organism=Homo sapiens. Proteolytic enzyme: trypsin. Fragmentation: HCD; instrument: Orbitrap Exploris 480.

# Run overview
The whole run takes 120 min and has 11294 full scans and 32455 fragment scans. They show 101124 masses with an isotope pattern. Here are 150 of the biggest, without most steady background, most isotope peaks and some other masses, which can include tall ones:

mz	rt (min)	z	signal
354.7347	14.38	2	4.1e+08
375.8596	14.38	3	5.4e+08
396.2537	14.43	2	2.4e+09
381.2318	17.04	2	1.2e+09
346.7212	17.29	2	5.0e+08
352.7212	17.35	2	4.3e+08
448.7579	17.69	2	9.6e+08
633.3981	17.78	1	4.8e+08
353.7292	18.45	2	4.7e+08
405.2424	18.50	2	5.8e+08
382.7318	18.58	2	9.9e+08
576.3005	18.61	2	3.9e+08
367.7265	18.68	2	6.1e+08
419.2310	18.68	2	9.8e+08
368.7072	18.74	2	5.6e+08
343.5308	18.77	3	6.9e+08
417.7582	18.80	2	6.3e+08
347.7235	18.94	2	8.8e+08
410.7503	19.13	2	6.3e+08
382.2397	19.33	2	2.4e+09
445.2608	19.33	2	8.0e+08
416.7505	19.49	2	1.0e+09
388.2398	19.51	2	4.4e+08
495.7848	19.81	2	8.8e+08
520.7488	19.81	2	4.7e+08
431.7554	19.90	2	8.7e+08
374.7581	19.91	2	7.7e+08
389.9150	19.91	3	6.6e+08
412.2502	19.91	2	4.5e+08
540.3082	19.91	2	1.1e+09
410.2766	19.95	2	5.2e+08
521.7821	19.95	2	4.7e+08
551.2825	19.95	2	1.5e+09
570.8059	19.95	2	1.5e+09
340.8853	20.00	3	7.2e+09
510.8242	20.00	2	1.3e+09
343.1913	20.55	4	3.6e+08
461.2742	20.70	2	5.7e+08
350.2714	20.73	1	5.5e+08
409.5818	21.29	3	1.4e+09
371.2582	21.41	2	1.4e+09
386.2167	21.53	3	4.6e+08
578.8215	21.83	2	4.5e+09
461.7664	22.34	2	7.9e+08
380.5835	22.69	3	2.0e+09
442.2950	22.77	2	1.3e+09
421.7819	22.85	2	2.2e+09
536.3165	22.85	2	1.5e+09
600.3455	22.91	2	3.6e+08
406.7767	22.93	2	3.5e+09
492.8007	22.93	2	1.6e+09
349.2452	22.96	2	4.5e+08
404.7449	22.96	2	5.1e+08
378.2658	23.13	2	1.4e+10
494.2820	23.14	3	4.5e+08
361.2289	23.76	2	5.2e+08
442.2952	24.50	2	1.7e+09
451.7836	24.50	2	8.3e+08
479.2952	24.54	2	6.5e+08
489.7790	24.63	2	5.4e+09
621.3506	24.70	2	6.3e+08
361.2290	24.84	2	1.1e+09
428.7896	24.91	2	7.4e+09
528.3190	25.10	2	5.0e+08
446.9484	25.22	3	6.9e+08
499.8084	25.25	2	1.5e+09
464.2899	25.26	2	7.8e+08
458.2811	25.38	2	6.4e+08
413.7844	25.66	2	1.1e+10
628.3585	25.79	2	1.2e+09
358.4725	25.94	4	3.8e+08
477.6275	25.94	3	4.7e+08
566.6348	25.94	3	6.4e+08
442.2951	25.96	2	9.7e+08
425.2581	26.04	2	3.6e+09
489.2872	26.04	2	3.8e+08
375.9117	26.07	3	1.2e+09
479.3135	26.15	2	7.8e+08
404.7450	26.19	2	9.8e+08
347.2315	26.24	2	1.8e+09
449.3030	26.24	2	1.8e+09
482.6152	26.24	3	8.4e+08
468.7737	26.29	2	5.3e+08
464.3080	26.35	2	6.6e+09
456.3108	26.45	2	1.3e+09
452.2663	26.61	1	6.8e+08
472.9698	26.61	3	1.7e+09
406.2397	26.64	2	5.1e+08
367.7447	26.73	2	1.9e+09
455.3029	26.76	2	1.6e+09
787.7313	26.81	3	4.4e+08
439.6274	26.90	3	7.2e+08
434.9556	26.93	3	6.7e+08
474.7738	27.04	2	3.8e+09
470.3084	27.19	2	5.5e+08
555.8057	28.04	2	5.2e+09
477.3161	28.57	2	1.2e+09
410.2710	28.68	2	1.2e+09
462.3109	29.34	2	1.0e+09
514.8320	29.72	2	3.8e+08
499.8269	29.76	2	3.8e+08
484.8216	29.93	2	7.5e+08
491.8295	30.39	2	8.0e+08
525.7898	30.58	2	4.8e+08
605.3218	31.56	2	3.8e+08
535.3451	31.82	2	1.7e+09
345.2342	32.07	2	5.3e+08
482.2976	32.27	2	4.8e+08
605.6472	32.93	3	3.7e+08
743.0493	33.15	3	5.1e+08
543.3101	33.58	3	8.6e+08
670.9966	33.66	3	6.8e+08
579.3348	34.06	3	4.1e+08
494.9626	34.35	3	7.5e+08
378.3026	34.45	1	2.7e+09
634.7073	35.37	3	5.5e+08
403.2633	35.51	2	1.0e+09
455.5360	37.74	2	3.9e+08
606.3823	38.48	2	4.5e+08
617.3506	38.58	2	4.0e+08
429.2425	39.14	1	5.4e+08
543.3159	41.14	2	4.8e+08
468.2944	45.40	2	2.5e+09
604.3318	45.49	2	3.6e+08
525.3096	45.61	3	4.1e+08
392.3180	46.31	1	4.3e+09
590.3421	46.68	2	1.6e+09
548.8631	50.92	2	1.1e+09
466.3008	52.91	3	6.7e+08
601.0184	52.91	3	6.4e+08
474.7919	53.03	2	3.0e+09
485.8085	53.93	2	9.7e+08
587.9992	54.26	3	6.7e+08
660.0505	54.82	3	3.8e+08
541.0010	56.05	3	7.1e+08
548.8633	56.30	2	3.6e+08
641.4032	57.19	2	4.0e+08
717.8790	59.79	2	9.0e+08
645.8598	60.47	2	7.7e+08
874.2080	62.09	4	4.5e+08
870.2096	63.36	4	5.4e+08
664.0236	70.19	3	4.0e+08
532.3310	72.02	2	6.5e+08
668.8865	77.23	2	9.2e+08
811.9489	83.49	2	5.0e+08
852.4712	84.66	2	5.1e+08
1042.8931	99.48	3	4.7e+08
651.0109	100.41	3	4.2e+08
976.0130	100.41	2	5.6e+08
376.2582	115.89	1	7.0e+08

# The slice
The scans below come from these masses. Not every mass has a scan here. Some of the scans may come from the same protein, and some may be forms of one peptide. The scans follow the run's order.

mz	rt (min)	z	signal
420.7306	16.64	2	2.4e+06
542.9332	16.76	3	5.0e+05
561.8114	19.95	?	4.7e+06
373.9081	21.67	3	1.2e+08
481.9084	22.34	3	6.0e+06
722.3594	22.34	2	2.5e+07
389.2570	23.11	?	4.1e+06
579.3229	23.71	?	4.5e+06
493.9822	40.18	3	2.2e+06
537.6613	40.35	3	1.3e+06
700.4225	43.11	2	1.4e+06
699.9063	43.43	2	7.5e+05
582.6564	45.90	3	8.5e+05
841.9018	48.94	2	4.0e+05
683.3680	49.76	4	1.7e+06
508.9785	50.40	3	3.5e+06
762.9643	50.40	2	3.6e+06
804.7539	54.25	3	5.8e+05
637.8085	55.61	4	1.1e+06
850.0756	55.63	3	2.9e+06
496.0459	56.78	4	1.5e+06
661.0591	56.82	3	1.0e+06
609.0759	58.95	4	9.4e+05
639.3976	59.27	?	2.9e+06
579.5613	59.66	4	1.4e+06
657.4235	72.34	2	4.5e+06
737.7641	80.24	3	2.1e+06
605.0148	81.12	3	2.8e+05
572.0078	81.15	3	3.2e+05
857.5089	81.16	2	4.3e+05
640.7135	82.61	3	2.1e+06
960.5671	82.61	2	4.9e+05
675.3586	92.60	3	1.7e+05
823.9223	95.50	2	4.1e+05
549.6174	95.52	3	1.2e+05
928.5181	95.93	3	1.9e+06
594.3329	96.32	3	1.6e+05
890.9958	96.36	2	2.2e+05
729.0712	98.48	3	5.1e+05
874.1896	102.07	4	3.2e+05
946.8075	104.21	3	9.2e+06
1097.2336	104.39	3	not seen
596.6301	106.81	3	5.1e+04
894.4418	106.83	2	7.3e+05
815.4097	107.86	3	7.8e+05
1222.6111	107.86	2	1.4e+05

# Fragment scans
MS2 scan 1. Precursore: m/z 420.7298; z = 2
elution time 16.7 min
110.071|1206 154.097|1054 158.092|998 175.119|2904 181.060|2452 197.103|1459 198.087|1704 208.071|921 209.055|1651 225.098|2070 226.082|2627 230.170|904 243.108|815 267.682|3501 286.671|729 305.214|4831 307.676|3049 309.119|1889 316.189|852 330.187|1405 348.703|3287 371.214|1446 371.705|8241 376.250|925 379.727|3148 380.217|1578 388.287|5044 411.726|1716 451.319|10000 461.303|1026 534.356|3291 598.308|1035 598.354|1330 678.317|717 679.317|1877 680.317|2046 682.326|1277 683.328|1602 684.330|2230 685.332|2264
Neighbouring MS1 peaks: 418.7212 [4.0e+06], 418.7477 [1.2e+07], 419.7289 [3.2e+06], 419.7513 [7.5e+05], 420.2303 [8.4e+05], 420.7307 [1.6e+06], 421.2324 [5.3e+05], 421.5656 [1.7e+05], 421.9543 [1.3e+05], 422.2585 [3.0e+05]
Proposed peptide: none found

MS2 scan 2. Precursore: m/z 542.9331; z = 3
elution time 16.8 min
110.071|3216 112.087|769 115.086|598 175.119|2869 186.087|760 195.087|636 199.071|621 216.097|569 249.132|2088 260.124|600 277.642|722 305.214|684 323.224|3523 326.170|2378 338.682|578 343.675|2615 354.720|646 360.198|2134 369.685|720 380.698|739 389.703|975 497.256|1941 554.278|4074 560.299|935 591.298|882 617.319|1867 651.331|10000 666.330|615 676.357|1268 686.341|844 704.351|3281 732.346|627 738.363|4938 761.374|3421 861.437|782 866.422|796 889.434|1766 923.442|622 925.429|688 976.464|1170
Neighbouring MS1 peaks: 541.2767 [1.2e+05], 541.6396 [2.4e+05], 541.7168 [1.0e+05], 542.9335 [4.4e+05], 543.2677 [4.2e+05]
Proposed peptide: [+304.2071]-Q[-17.0265]GSGSGQSPGHGQR, favoured
Peaks accounted for: 110.071 imm H, 112.087 imm R-NH3, 175.119 y1, 186.087 int. GQ, 195.087 int. GH, 216.097 int. QS, 249.132 y4++, 277.642 y5++, 305.214 tag ion, 326.170 y6++, 360.198 y3, 369.685 y7++, 497.256 y4, 554.278 y5, 560.299 b3, 617.319 b4, 651.331 y6, 676.357 a5, 686.341 b5-H2O, 704.351 b5, 738.363 y7, 761.374 b6, 861.437 a7, 866.422 y8, 889.434 b7, 923.442 y9, 976.464 b8

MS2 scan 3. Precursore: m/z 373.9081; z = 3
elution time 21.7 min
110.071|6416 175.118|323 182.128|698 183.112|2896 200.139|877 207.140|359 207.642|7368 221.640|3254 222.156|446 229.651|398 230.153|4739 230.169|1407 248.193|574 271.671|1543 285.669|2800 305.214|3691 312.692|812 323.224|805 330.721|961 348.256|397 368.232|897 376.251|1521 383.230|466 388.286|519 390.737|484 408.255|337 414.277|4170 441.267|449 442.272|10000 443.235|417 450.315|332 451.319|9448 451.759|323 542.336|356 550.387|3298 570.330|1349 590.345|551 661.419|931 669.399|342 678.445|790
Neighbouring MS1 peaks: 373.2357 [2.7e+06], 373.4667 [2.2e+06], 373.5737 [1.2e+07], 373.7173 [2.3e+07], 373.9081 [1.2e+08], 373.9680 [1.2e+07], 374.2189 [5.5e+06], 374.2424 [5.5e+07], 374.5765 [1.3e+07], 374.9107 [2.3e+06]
Proposed peptide: no reliable match

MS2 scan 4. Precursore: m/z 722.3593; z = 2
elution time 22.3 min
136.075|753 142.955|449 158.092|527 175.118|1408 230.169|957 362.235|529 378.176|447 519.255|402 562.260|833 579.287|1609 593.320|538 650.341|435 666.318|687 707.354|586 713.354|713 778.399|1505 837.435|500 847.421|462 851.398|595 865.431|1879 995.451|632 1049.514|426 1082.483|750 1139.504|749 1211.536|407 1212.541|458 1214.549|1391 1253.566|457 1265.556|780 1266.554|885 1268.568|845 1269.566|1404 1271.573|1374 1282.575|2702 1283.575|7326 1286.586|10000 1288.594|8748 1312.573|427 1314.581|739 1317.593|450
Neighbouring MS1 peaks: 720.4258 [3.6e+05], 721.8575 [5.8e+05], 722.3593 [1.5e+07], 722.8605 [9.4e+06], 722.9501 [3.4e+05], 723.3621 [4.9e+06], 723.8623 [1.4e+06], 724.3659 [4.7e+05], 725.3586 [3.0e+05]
Proposed peptide: [+304.2071]-GSGSGQSPSYGR, secure
Peaks accounted for: 136.075 imm Y, 158.092 y1-NH3, 175.118 y1, 362.235 b1, 378.176 y3-NH3, 562.260 y5-NH3, 579.287 y5, 593.320 b4, 650.341 b5, 666.318 y6, 713.354 parent-H2O++, 778.399 b6, 837.435 a7, 847.421 b7-H2O, 851.398 y8, 865.431 b7, 995.451 y10, 1049.514 b9, 1082.483 y11

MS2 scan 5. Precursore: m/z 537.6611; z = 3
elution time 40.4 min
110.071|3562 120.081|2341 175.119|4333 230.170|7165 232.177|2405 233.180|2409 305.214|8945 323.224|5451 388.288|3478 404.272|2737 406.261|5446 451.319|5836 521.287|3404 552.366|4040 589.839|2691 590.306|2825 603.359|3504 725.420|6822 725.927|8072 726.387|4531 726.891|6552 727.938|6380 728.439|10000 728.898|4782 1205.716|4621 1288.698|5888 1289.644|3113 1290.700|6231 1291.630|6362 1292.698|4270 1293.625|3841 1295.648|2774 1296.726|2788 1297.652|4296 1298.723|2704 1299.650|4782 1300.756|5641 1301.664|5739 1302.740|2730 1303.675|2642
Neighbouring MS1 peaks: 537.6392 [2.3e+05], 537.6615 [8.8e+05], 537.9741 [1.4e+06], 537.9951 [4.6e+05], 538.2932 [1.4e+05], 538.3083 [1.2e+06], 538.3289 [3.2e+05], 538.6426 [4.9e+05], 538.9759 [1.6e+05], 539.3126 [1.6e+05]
Proposed peptide: [+304.2071]-TPVSDRVTK[+304.2071], probable
Peaks accounted for: 305.214 tag ion, 404.272 y4++, 406.261 b1, 451.319 y1, 552.366 y2, 603.359 y8++, 1205.716 y8

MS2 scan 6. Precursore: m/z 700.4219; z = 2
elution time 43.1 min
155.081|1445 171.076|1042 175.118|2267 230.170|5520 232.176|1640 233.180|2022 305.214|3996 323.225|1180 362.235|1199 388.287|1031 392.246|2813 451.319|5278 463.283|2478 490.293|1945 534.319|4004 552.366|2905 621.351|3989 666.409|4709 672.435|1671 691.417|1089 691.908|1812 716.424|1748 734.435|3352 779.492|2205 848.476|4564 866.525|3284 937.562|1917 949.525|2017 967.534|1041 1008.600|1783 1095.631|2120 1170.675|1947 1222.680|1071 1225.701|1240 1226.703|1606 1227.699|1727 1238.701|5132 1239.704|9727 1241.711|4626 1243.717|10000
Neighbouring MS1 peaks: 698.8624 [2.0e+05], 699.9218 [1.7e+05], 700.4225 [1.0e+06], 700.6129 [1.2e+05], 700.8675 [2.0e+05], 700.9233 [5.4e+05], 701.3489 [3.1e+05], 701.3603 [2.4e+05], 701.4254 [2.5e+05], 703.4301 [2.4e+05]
Proposed peptide: no peptide assigned

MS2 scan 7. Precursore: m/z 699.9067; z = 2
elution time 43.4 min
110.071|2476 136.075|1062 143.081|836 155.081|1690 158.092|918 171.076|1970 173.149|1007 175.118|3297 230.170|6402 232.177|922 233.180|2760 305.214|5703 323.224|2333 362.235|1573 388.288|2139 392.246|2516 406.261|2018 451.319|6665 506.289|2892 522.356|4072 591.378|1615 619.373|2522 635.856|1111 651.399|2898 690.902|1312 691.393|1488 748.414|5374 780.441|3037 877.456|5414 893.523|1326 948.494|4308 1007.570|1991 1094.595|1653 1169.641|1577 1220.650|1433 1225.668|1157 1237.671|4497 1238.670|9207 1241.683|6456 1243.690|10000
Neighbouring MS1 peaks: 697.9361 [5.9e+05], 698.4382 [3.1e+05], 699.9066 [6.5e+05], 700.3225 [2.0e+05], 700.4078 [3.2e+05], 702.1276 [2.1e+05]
Proposed peptide: [+304.2071]-NSLEEAK[+304.2071], favoured; alternatively [+304.2071]-SNLEEAK[+304.2071], outside chance
Peaks accounted for (top candidate): 305.214 tag ion, 451.319 y1, 506.289 b2, 522.356 y2, 591.378 a3, 619.373 b3, 651.399 y3, 690.902 parent-H2O++, 691.393 parent-NH3++, 748.414 b4, 780.441 y4, 877.456 b5, 893.523 y5, 948.494 b6

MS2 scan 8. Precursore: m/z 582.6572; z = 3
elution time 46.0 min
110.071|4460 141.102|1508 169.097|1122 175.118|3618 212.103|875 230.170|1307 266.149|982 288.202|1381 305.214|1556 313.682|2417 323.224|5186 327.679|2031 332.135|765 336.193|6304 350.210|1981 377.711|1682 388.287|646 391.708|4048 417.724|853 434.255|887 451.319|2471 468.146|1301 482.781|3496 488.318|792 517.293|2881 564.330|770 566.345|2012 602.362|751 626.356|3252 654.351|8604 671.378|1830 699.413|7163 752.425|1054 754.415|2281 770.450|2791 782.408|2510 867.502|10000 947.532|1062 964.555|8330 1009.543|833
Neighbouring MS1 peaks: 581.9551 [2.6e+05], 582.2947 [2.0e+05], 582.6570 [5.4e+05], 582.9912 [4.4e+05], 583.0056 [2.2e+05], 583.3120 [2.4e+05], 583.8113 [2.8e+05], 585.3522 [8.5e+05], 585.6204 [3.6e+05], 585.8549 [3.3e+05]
Proposed peptide: unidentified

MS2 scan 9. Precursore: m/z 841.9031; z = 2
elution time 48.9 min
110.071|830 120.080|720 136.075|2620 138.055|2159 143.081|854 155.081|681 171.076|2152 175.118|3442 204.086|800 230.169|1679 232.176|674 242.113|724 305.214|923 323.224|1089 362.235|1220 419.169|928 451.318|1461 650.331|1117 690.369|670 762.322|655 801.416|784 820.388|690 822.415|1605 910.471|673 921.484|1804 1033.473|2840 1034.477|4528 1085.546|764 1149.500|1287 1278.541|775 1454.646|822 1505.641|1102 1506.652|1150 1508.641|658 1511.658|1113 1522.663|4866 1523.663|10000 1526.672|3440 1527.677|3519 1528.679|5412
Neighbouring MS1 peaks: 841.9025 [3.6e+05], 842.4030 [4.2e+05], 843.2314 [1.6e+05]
Proposed peptide: [+304.2071]-TEDTAVYYC[+57.0215]TR, probable
Peaks accounted for: 136.075 imm Y, 175.118 y1, 305.214 tag ion, 419.169 y3-NH3, 650.331 b3, 762.322 y5, 822.415 b5, 921.484 b6, 1033.473 y8

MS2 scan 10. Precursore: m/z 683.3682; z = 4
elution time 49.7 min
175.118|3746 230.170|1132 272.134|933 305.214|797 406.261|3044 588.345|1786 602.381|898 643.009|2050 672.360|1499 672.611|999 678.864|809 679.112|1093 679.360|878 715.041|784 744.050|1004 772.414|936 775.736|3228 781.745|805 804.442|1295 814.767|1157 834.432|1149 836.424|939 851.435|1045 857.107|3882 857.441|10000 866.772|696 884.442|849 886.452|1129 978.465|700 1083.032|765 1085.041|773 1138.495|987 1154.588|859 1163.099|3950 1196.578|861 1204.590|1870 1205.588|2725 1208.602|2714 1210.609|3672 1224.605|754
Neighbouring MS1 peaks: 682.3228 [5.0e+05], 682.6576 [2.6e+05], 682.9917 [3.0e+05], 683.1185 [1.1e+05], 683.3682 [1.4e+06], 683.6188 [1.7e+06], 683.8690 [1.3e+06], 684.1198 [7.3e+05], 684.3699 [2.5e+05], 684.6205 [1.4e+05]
Proposed peptide: [+304.2071]-TPVSDRVTK[+304.2071]C[+57.0215]C[+57.0215]TESLVNR, secure
Peaks accounted for: 175.118 y1, 272.134 y2-NH3, 305.214 tag ion, 406.261 b1, 588.345 y5, 602.381 b3, 643.009 y13+++, 678.864 parent-H2O++++, 679.112 parent-NH3++++, 679.360 parent-NH3++++ isotope, 715.041 b13+++, 744.050 b14+++, 775.736 y17+++, 781.745 b15+++, 804.442 b5, 814.767 b16+++, 836.424 y11++, 978.465 y8, 1138.495 y9, 1154.588 y17-NH3++, 1163.099 y17++

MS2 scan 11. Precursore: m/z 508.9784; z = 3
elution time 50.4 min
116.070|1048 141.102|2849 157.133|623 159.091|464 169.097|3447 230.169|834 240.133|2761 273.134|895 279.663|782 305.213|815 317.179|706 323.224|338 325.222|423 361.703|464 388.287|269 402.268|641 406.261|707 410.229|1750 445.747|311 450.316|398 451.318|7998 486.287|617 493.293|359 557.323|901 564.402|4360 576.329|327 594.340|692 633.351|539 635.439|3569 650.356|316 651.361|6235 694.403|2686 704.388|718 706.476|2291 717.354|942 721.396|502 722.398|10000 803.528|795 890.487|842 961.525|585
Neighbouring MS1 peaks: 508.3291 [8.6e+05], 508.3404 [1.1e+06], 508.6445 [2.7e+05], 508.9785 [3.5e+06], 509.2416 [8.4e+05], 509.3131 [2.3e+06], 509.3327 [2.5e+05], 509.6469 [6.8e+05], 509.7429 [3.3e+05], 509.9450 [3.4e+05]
Proposed peptide: [+304.2071]-TSTGAPAAIK[+304.2071], secure
Peaks accounted for: 141.102 int. AP-CO, 169.097 int. AP, 240.133 int. APA, 305.213 tag ion, 402.268 y5++, 406.261 b1, 451.318 y1, 493.293 b2, 564.402 y2, 576.329 b3-H2O, 594.340 b3, 633.351 b4-H2O, 635.439 y3, 651.361 b4, 694.403 a5, 704.388 b5-H2O, 706.476 y4, 722.398 b5, 803.528 y5, 890.487 b7, 961.525 b8

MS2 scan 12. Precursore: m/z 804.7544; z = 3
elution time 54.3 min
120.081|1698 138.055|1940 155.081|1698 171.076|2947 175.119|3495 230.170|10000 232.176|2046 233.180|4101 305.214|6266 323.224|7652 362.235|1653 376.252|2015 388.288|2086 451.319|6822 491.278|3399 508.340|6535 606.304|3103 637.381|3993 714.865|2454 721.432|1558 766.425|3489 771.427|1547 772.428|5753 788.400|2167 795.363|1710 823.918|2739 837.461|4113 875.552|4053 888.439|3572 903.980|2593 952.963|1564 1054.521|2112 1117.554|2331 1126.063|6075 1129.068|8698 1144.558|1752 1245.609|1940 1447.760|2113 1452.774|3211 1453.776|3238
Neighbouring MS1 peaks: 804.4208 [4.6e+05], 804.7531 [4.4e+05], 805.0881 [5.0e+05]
Proposed peptide: [+304.2071]-ADDK[+304.2071]ETC[+57.0215]FAEEGK[+304.2071], secure
Peaks accounted for: 120.081 imm F, 305.214 tag ion, 376.252 b1, 451.319 y1, 491.278 b2, 508.340 y2, 606.304 b3, 637.381 y3, 714.865 b7++, 766.425 y4, 788.400 b8++, 823.918 b9++, 837.461 y5, 888.439 b10++, 903.980 y10++, 952.963 b11++, 1144.558 y7, 1245.609 y8

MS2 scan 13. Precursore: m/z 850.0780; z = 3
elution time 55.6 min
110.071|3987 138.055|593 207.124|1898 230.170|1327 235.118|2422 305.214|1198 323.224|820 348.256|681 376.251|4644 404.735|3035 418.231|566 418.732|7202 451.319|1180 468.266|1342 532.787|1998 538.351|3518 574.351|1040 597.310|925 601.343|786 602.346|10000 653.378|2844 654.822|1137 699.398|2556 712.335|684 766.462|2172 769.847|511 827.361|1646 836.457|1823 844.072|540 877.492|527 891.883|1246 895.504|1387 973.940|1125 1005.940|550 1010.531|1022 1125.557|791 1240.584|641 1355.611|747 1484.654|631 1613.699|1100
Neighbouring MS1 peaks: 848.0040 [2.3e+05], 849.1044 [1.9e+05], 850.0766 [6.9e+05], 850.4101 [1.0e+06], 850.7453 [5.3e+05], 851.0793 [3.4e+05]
Proposed peptide: [+304.2071]-APEPHVEEDDDDELDSK[+304.2071], secure
Peaks accounted for: 110.071 imm H, 207.124 int. PH-CO, 235.118 int. PH, 305.214 tag ion, 348.256 a1, 376.251 b1, 418.732 b5++, 451.319 y1, 468.266 b6++, 532.787 b7++, 538.351 y2, 574.351 a3, 597.310 b8++, 602.346 b3, 653.378 y3, 654.822 b9++, 699.398 b4, 712.335 b10++, 766.462 y4, 769.847 b11++, 827.361 b12++, 836.457 b5, 844.072 parent-H2O+++, 877.492 y5-H2O, 891.883 b13++, 895.504 y5, 973.940 y14++, 1005.940 b15++, 1010.531 y6, 1125.557 y7, 1240.584 y8, 1355.611 y9, 1484.654 y10, 1613.699 y11

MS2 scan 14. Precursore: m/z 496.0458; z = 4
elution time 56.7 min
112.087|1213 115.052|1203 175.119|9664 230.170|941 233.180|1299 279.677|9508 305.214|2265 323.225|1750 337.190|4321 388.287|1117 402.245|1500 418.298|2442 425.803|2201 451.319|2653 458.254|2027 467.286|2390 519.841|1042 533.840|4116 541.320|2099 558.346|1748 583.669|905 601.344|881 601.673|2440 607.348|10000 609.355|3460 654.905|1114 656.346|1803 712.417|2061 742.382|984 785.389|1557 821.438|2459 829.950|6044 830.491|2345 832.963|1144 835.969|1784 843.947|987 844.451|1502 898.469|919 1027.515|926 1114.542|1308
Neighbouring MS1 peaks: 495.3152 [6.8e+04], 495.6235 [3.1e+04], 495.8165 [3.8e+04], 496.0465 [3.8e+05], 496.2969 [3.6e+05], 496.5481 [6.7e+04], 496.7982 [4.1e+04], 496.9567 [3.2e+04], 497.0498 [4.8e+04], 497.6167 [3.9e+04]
Proposed peptide: [+304.2071]-LK[+304.2071]SELEDNIRR, secure
Peaks accounted for: 112.087 imm R-NH3, 175.119 y1, 279.677 y4++, 305.214 tag ion, 337.190 y5++, 418.298 b1, 425.803 b2++, 458.254 y7++, 533.840 b4++, 541.320 y4-NH3, 558.346 y4, 654.905 b6++, 656.346 y5-NH3, 712.417 b7++, 785.389 y6-NH3, 898.469 y7-NH3, 1027.515 y8-NH3, 1114.542 y9-NH3

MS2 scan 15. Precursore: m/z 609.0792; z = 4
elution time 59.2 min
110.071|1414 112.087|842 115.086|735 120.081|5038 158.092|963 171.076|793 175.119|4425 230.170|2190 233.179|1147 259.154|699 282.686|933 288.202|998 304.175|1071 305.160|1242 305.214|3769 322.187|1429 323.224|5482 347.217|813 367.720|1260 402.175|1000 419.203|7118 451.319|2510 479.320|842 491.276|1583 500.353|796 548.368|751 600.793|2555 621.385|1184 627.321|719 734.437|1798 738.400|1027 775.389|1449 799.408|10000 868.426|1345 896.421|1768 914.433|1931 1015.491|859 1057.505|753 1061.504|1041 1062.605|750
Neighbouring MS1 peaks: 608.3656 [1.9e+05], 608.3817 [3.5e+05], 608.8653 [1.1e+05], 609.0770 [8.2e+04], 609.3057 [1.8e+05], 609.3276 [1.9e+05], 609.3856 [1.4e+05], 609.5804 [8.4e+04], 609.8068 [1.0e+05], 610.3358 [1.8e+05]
Proposed peptide: not identified

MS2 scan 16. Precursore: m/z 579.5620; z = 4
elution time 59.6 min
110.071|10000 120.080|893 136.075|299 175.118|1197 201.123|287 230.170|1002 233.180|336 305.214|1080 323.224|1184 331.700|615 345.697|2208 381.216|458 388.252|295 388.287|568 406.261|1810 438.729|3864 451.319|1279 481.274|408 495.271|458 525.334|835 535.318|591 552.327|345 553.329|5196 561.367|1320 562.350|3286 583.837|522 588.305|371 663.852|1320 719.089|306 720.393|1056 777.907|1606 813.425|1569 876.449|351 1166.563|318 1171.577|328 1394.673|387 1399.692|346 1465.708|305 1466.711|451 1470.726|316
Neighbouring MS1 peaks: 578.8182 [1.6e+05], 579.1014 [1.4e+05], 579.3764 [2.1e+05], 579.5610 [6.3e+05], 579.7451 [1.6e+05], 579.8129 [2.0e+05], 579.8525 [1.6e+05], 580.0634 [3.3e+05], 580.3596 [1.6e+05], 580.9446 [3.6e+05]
Proposed peptide: [+304.2071]-TFHADIC[+57.0215]TLSEK[+304.2071]ER, secure
Peaks accounted for: 110.071 imm H, 120.080 imm F, 175.118 y1, 201.123 int. LS, 305.214 tag ion, 345.697 b3++, 381.216 b4++, 406.261 b1, 438.729 b5++, 495.271 b6++, 525.334 a2, 535.318 b2-H2O, 553.329 b2, 562.350 int. EK[+304.2071], 583.837 y7++, 588.305 y12+++, 663.852 y8++, 720.393 y9++, 777.907 y10++, 813.425 y11++, 876.449 b5

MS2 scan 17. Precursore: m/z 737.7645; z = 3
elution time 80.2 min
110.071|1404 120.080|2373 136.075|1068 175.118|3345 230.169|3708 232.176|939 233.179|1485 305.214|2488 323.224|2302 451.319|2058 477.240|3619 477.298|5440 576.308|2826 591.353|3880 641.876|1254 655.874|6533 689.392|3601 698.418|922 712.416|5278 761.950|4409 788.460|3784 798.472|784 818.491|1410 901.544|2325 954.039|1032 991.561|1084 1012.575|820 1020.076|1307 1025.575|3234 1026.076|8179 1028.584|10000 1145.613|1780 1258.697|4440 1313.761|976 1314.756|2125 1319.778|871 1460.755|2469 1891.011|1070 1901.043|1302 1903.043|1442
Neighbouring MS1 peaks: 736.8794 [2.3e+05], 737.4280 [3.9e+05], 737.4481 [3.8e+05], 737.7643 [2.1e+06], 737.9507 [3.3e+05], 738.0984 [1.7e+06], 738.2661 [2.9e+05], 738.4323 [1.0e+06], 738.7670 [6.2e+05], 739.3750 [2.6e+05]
Proposed peptide: unassigned

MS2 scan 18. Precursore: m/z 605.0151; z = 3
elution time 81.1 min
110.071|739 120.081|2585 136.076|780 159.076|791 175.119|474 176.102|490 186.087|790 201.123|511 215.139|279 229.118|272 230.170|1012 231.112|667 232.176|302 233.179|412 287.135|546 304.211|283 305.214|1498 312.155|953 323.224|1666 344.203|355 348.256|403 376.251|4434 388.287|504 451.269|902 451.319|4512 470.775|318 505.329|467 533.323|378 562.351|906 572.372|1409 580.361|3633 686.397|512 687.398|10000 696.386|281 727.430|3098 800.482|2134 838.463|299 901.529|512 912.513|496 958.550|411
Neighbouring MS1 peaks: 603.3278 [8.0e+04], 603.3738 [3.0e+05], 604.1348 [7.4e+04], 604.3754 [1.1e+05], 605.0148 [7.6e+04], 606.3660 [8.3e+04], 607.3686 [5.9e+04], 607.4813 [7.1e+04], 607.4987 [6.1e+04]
Proposed peptide: [+304.2071]-APVDITGQFEK[+304.2071], secure
Peaks accounted for: 120.081 imm F, 159.076 int. TG, 186.087 int. GQ, 201.123 int. DI-CO, 215.139 int. IT, 229.118 int. DI, 287.135 int. TGQ, 305.214 tag ion, 312.155 int. PVD, 348.256 a1, 376.251 b1, 451.319 y1, 562.351 y2-H2O, 572.372 b3, 580.361 y2, 687.398 b4, 727.430 y3, 800.482 b5, 838.463 y4-NH3, 901.529 b6, 912.513 y5, 958.550 b7

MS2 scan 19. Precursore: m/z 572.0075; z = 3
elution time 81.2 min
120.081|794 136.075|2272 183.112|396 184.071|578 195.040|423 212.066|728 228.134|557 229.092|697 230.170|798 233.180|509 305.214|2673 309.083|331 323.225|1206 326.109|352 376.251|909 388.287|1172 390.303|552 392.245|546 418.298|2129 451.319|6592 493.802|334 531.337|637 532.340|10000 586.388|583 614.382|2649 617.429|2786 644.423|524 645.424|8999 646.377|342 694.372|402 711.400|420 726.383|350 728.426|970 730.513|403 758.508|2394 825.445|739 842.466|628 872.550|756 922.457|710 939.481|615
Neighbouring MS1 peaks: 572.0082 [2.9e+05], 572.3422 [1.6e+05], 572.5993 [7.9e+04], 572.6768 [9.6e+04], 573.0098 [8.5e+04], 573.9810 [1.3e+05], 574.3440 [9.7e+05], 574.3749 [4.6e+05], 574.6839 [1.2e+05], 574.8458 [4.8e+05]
Proposed peptide: [+304.2071]-LNILNNNYK[+304.2071], secure
Peaks accounted for: 136.075 imm Y, 228.134 int. NI, 229.092 int. NN, 305.214 tag ion, 390.303 a1, 418.298 b1, 451.319 y1, 532.340 b2, 614.382 y2, 617.429 a3, 645.424 b3, 711.400 y3-NH3, 728.426 y3, 730.513 a4, 758.508 b4, 825.445 y4-NH3, 842.466 y4, 872.550 b5, 939.481 y5-NH3

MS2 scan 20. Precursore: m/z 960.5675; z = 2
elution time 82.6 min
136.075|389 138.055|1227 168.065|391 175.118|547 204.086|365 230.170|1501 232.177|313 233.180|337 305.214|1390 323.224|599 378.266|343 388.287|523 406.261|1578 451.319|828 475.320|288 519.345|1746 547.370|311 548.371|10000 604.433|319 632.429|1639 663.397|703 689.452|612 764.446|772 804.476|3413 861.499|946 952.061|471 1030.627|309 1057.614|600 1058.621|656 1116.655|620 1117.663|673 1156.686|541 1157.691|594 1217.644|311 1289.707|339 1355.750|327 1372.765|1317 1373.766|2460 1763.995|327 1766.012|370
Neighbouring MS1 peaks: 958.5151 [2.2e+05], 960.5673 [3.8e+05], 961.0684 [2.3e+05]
Proposed peptide: [+304.2071]-TLLGDGPVVTDPK[+304.2071], secure
Peaks accounted for: 305.214 tag ion, 378.266 a1, 406.261 b1, 451.319 y1, 519.345 b2, 548.371 y2, 604.433 a3, 632.429 b3, 663.397 y3, 689.452 b4, 764.446 y4, 804.476 b5, 861.499 b6, 952.061 parent-NH3++, 1057.614 b8, 1058.621 b8 isotope, 1116.655 y8, 1117.663 y8 isotope, 1156.686 b9, 1157.691 b9 isotope, 1372.765 b11

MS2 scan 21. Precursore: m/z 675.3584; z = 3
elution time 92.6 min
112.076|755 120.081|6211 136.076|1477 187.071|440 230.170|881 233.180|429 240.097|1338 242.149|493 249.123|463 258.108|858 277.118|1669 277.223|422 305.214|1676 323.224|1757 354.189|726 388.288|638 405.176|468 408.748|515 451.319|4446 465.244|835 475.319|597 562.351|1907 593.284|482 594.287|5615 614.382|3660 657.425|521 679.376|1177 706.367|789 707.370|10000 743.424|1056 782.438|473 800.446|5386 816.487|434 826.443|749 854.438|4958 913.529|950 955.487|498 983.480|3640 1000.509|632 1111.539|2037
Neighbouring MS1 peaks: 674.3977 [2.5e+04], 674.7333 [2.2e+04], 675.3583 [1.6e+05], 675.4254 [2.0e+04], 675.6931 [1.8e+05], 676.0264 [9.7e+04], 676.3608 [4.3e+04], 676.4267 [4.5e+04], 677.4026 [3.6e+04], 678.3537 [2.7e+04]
Proposed peptide: [+304.2071]-C[+57.0215]ELFEQLGEYK[+304.2071], secure
Peaks accounted for: 120.081 imm F, 136.076 imm Y, 187.071 int. GE, 240.097 int. EQ-H2O, 242.149 int. QL, 249.123 int. FE-CO, 258.108 int. EQ, 277.118 int. FE, 305.214 tag ion, 405.176 int. FEQ, 451.319 y1, 465.244 b1, 594.287 b2, 614.382 y2, 679.376 a3, 707.370 b3, 743.424 y3, 782.438 y4-H2O, 800.446 y4, 826.443 a4, 854.438 b4, 913.529 y5, 955.487 a5, 983.480 b5, 1111.539 b6

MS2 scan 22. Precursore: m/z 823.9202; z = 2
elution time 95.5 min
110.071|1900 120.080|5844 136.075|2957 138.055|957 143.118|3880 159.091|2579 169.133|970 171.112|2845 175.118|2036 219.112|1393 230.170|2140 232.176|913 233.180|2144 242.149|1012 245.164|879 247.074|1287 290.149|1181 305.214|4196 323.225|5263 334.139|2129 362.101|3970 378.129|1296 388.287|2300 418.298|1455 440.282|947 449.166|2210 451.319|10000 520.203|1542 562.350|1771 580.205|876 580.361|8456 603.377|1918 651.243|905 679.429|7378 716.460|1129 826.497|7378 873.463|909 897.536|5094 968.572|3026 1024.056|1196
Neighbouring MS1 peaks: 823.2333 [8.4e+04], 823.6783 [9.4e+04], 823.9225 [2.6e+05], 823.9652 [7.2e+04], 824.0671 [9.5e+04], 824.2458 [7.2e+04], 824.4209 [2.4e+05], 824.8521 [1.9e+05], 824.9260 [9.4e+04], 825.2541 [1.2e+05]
Proposed peptide: AVMDDFAAFVEK[+304.2071], secure
Peaks accounted for: 120.080 imm F, 143.118 a2, 171.112 b2, 219.112 int. FA, 247.074 int. MD, 290.149 int. FAA, 305.214 tag ion, 334.139 int. DFA, 362.101 int. MDD, 378.129 int. DDF, 449.166 int. DDFA, 451.319 y1, 562.350 y2-H2O, 580.361 y2, 679.429 y3, 826.497 y4, 897.536 y5, 968.572 y6

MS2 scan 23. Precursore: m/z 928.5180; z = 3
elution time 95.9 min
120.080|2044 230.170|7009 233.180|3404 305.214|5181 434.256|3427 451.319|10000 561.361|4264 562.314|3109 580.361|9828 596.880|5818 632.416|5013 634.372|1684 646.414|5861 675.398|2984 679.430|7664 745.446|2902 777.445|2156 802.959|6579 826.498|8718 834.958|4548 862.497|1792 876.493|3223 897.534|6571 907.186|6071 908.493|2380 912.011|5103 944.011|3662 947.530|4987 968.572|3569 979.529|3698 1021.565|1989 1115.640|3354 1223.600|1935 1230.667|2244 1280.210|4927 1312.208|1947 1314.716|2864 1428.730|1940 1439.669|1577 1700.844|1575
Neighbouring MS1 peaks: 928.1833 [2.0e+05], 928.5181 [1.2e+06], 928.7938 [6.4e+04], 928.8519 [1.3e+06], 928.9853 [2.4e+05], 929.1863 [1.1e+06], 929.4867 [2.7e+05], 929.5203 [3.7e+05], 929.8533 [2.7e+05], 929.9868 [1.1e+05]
Proposed peptide: no confident match

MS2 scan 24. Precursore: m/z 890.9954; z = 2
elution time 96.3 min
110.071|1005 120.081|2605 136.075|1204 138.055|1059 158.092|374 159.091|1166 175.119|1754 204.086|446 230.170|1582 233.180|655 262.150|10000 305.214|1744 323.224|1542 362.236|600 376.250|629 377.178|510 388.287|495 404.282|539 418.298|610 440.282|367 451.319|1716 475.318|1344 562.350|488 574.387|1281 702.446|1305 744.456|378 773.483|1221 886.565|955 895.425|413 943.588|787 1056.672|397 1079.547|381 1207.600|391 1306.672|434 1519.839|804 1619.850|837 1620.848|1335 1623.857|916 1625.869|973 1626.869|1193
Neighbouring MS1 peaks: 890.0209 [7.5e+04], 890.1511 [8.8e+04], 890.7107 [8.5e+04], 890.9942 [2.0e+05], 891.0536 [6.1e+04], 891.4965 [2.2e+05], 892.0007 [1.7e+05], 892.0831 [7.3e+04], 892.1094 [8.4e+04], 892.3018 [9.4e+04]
Proposed peptide: [+304.2071]-GLVQALGLSNFN[+0.9840]SR, secure
Peaks accounted for: 120.081 imm F, 158.092 y1-NH3, 175.119 y1, 262.150 y2, 305.214 tag ion, 362.236 b1, 377.178 y3, 475.318 b2, 574.387 b3, 702.446 b4, 773.483 b5, 886.565 b6, 895.425 y8, 943.588 b7, 1056.672 b8, 1079.547 y10, 1207.600 y11, 1306.672 y12, 1519.839 b12

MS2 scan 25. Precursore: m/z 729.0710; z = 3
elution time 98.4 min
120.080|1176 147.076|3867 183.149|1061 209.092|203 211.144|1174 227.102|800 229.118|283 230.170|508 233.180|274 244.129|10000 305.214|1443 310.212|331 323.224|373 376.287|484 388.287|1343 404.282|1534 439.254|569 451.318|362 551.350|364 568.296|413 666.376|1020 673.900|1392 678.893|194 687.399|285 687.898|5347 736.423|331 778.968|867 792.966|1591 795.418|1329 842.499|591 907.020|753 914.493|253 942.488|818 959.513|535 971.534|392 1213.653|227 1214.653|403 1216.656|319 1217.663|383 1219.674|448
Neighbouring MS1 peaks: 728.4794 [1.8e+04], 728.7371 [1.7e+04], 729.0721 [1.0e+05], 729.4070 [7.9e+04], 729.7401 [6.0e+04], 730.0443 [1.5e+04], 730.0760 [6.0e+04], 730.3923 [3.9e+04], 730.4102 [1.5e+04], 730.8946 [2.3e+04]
Proposed peptide: [+304.2071]-VFDEFK[+304.2071]PLVEEPQ, secure
Peaks accounted for: 120.080 imm F, 147.076 y1, 183.149 int. PL-CO, 211.144 int. PL, 227.102 y2-NH3, 229.118 int. VE, 244.129 y2, 305.214 tag ion, 310.212 int. PLV, 376.287 a1, 404.282 b1, 439.254 int. PLVE, 551.350 b2, 568.296 int. PLVEE, 666.376 b3, 678.893 b6-H2O++, 687.898 b6++, 736.423 b7++, 792.966 b8++, 795.418 b4, 842.499 b9++, 907.020 b10++, 914.493 a5, 942.488 b5, 971.534 b11++

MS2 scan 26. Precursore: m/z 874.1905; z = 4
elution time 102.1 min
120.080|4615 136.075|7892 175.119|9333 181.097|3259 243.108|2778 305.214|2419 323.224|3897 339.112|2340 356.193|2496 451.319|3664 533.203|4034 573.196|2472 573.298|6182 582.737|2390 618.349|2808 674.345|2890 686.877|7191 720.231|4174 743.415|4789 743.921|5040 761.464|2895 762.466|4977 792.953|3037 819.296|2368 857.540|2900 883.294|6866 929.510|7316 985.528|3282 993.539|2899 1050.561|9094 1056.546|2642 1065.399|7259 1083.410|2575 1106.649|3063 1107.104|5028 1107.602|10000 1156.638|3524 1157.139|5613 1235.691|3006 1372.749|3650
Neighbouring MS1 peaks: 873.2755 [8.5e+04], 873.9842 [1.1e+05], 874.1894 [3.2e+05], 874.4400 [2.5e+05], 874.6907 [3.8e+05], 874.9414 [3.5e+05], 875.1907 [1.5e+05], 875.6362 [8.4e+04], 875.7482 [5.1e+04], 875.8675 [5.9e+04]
Proposed peptide: M[+15.9949]PC[+57.0215]AEDYLSVVLNQLC[+57.0215]VLHEK[+304.2071]TPVSDR, probable; alternatively MP[+15.9949]C[+57.0215]AEDYLSVVLNQLC[+57.0215]VLHEK[+304.2071]TPVSDR, outside chance
Peaks accounted for (top candidate): 136.075 imm Y, 175.119 y1, 181.097 b2-CH4SO, 243.108 int. NQ, 305.214 tag ion, 356.193 int. LNQ, 573.196 int. PC[+57.0215]AED, 573.298 y5, 618.349 y8++, 674.345 y6, 686.877 y9++, 720.231 b6, 743.415 y10++, 743.921 y10++ isotope, 792.953 y11++, 819.296 b7-CH4SO, 883.294 b7, 929.510 y13++, 993.539 y14++, 1050.561 y15++, 1065.399 b9-H2O, 1083.410 b9, 1106.649 y7, 1107.104 y16++, 1107.602 y16++ isotope, 1156.638 y17++, 1157.139 y17++ isotope, 1235.691 y8, 1372.749 y9

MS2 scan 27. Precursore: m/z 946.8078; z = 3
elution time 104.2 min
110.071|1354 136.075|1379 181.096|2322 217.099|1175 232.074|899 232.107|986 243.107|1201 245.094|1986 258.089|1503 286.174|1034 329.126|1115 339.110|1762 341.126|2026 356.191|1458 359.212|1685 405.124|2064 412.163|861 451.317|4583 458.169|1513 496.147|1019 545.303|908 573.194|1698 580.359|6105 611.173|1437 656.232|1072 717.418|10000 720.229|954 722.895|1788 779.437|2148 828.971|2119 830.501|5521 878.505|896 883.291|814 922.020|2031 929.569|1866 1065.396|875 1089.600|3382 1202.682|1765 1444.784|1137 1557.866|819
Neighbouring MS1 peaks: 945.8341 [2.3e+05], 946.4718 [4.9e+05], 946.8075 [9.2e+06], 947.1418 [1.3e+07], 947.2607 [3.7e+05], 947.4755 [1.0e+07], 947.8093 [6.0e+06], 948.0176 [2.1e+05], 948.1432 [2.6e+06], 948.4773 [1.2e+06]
Compared with scan 26, this peptide measures about 655.33 Da lighter. The peaks in common include that scan's b6 and b7. Moved by the same mass, divided by the ion's charge: that scan's y7 to 451.317 (y1 here), y8 to 580.359 (y2 here), y9 to 717.418 (y3 here), y9++ to 359.212 (y3++ here), y15++ to 722.895 (y9++ here).
Proposed peptide: M[+15.9949]PC[+57.0215]AEDYLSVVLNQLC[+57.0215]VLHEK[+304.2071], favoured; alternatively MP[+15.9949]C[+57.0215]AEDYLSVVLNQLC[+57.0215]VLHEK[+304.2071], outside chance
Peaks accounted for (top candidate): 110.071 imm H, 136.075 imm Y, 181.096 b2-CH4SO, 217.099 a2, 232.074 int. C[+57.0215]A, 243.107 int. NQ, 245.094 b2, 258.089 int. PC[+57.0215], 286.174 int. SVV, 329.126 int. PC[+57.0215]A, 341.126 b3-CH4SO, 356.191 int. LNQ, 359.212 y3++, 405.124 b3, 412.163 b4-CH4SO, 451.317 y1, 458.169 int. PC[+57.0215]AE, 545.303 y6++, 573.194 int. PC[+57.0215]AED, 580.359 y2, 656.232 b6-CH4SO, 717.418 y3, 720.229 b6, 722.895 y9++, 779.437 y10++, 828.971 y11++, 830.501 y4, 878.505 y12++, 883.291 b7, 922.020 y13++, 929.569 y5, 1065.396 b9-H2O, 1089.600 y6, 1202.682 y7, 1444.784 y9, 1557.866 y10

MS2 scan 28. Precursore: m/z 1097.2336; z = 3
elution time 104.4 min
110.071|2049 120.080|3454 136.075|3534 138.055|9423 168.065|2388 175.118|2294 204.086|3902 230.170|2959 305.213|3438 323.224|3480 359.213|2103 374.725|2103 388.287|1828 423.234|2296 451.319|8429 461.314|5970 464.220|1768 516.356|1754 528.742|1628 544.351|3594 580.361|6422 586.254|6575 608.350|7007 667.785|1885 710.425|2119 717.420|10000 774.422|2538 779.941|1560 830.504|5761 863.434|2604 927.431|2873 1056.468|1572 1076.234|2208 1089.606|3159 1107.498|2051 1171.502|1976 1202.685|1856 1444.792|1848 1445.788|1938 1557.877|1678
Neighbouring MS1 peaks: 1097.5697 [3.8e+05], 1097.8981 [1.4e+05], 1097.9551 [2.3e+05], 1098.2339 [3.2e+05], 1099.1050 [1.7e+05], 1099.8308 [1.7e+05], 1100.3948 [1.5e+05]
Proposed peptide: [+304.2071]-RM[+15.9949]PC[+47.9847]AEDYLSVVLNQLC[+57.0215]VLHEK[+304.2071], favoured; alternatively [+304.2071]-RMP[+15.9949]C[+47.9847]AEDYLSVVLNQLC[+57.0215]VLHEK[+304.2071], outside chance
Peaks accounted for (top candidate): 110.071 imm H, 136.075 imm Y, 305.213 tag ion, 359.213 y3++, 451.319 y1, 461.314 b1, 464.220 b5++, 528.742 b6++, 544.351 b2-CH4SO, 580.361 y2, 586.254 b7++, 608.350 b2, 667.785 b8++, 717.420 y3, 830.504 y4, 863.434 b5-CH4SO, 927.431 b5, 1056.468 b6, 1089.606 y6, 1107.498 b7-CH4SO, 1171.502 b7, 1202.685 y7, 1444.792 y9, 1445.788 y9 isotope, 1557.877 y10

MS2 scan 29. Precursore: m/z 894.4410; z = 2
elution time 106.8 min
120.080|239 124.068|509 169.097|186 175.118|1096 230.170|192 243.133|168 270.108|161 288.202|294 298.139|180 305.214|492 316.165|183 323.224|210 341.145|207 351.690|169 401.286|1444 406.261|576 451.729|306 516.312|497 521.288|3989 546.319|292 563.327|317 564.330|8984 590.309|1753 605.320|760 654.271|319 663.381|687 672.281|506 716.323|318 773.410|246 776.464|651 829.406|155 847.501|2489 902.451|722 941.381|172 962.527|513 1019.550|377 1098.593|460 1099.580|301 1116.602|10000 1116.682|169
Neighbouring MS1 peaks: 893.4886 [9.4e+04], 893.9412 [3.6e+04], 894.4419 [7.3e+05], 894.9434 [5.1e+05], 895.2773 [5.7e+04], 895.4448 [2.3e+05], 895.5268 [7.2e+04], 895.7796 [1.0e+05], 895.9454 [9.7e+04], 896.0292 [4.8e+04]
Proposed peptide: [+304.2071]-TDC[+47.9847]PGDALFDLLR, probable
Peaks accounted for: 120.080 imm F, 175.118 y1, 270.108 int. PGD, 288.202 y2, 305.214 tag ion, 341.145 int. PGDA, 401.286 y3, 406.261 b1, 516.312 y4, 521.288 b2, 654.271 b3-H2O, 663.381 y5, 672.281 b3, 776.464 y6, 847.501 y7, 941.381 b6, 962.527 y8, 1019.550 y9, 1098.593 y10-H2O, 1099.580 y10-NH3, 1116.602 y10

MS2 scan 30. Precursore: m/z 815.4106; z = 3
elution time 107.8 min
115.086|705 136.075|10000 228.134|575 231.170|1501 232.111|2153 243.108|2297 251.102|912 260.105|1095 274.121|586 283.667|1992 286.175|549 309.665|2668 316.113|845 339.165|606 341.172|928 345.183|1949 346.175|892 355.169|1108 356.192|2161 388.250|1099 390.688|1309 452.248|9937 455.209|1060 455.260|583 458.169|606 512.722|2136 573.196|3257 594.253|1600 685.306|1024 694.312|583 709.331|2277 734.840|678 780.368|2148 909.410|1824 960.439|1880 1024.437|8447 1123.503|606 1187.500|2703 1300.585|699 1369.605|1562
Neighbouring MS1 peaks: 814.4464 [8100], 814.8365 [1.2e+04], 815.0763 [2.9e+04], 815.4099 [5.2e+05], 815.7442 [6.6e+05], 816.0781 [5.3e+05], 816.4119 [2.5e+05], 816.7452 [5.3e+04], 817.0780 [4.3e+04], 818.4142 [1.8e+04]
Proposed peptide: [+304.2071]-M[+15.9949]PC[+57.0215]AEDYLSVVLNQLC[+57.0215]VL, probable
Peaks accounted for: 136.075 imm Y, 228.134 int. LN, 231.170 y2, 232.111 int. C[+57.0215]V-CO, 243.108 int. NQ, 260.105 int. C[+57.0215]V, 274.121 int. LC[+57.0215], 286.175 int. SVV, 316.113 int. AED, 356.192 int. LNQ, 452.248 b1, 455.260 int. VLNQ, 458.169 int. PC[+57.0215]AE, 573.196 int. PC[+57.0215]AED, 709.331 b3, 780.368 b4, 909.410 b5, 960.439 b6-CH4SO, 1024.437 b6, 1123.503 b7-CH4SO, 1187.500 b7, 1300.585 b8, 1369.605 b9-H2O

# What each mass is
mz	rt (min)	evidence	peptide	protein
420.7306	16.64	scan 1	unknown	-
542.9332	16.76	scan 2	[+304.2071]-Q[-17.0265]GSGSGQSPGHGQR (uncertain)	HRNR, a contaminant, if the peptide is right
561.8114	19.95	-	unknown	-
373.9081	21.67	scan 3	unknown	-
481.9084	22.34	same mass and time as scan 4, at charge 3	[+304.2071]-GSGSGQSPSYGR	HRNR, a contaminant
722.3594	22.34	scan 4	[+304.2071]-GSGSGQSPSYGR	HRNR, a contaminant
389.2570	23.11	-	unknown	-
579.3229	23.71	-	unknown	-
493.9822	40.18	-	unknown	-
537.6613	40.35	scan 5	[+304.2071]-TPVSDRVTK[+304.2071]	ALB
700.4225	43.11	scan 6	unknown	-
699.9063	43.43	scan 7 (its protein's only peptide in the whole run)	[+304.2071]-NSLEEAK[+304.2071] (uncertain)	PMFBP1, if the peptide is right (rests on one peptide)
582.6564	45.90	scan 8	unknown	-
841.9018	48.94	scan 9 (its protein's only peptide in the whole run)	[+304.2071]-TEDTAVYYC[+57.0215]TR	IGHV3-49 (or a close relative) (rests on one peptide)
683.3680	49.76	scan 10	[+304.2071]-TPVSDRVTK[+304.2071]C[+57.0215]C[+57.0215]TESLVNR	ALB
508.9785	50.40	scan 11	[+304.2071]-TSTGAPAAIK[+304.2071]	CAPG
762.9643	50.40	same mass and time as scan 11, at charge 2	[+304.2071]-TSTGAPAAIK[+304.2071]	CAPG
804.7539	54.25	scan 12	[+304.2071]-ADDK[+304.2071]ETC[+57.0215]FAEEGK[+304.2071]	ALB
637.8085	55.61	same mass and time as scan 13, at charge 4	[+304.2071]-APEPHVEEDDDDELDSK[+304.2071]	ARHGDIB
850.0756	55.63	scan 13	[+304.2071]-APEPHVEEDDDDELDSK[+304.2071]	ARHGDIB
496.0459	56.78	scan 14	[+304.2071]-LK[+304.2071]SELEDNIRR	APOL1
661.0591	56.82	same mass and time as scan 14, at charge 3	[+304.2071]-LK[+304.2071]SELEDNIRR	APOL1
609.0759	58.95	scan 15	unknown	-
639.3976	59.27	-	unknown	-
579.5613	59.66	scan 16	[+304.2071]-TFHADIC[+57.0215]TLSEK[+304.2071]ER	ALB
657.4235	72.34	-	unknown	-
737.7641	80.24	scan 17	unknown	-
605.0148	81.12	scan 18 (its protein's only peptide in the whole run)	[+304.2071]-APVDITGQFEK[+304.2071]	CARS1 (rests on one peptide)
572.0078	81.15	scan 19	[+304.2071]-LNILNNNYK[+304.2071]	APOL1
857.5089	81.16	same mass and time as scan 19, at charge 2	[+304.2071]-LNILNNNYK[+304.2071]	APOL1
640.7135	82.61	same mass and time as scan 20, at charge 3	[+304.2071]-TLLGDGPVVTDPK[+304.2071]	ARHGDIB
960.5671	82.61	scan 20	[+304.2071]-TLLGDGPVVTDPK[+304.2071]	ARHGDIB
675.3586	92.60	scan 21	[+304.2071]-C[+57.0215]ELFEQLGEYK[+304.2071]	ALB
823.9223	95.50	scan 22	AVMDDFAAFVEK[+304.2071]	ALB
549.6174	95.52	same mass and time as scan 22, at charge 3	AVMDDFAAFVEK[+304.2071]	ALB
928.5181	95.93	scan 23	unknown	-
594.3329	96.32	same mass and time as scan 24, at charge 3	[+304.2071]-GLVQALGLSNFN[+0.9840]SR	AKR1A1
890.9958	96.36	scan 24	[+304.2071]-GLVQALGLSNFN[+0.9840]SR	AKR1A1
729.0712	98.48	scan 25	[+304.2071]-VFDEFK[+304.2071]PLVEEPQ	ALB
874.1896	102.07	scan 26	M[+15.9949]PC[+57.0215]AEDYLSVVLNQLC[+57.0215]VLHEK[+304.2071]TPVSDR (site uncertain)	ALB
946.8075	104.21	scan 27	M[+15.9949]PC[+57.0215]AEDYLSVVLNQLC[+57.0215]VLHEK[+304.2071] (site uncertain)	ALB
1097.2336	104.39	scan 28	[+304.2071]-RM[+15.9949]PC[+47.9847]AEDYLSVVLNQLC[+57.0215]VLHEK[+304.2071] (site uncertain)	ALB
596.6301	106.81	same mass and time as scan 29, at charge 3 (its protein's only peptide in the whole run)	[+304.2071]-TDC[+47.9847]PGDALFDLLR	PGLYRP2 (rests on one peptide)
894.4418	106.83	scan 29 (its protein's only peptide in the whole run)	[+304.2071]-TDC[+47.9847]PGDALFDLLR	PGLYRP2 (rests on one peptide)
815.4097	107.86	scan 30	[+304.2071]-M[+15.9949]PC[+57.0215]AEDYLSVVLNQLC[+57.0215]VL	ALB
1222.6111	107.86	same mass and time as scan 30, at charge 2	[+304.2071]-M[+15.9949]PC[+57.0215]AEDYLSVVLNQLC[+57.0215]VL	ALB

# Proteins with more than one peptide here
- Scans 5, 10, 12, 16, 21, 22, 25, 26, 27, 28 and 30: 11 peptides of Albumin (ALB, P02768). These scans cover residues 397-409, 416-426, 469-508, 532-545, 570-581 and 585-597 of its 609 residues.
- Scans 13 and 20: 2 peptides of Rho GDP-dissociation inhibitor 2 (ARHGDIB, P52566). These scans cover residues 5-21 and 51-63 of its 201 residues.
- Scans 14 and 19: 2 peptides of Apolipoprotein L1 (APOL1, O14791). These scans cover residues 147-157 and 382-390 of its 398 residues.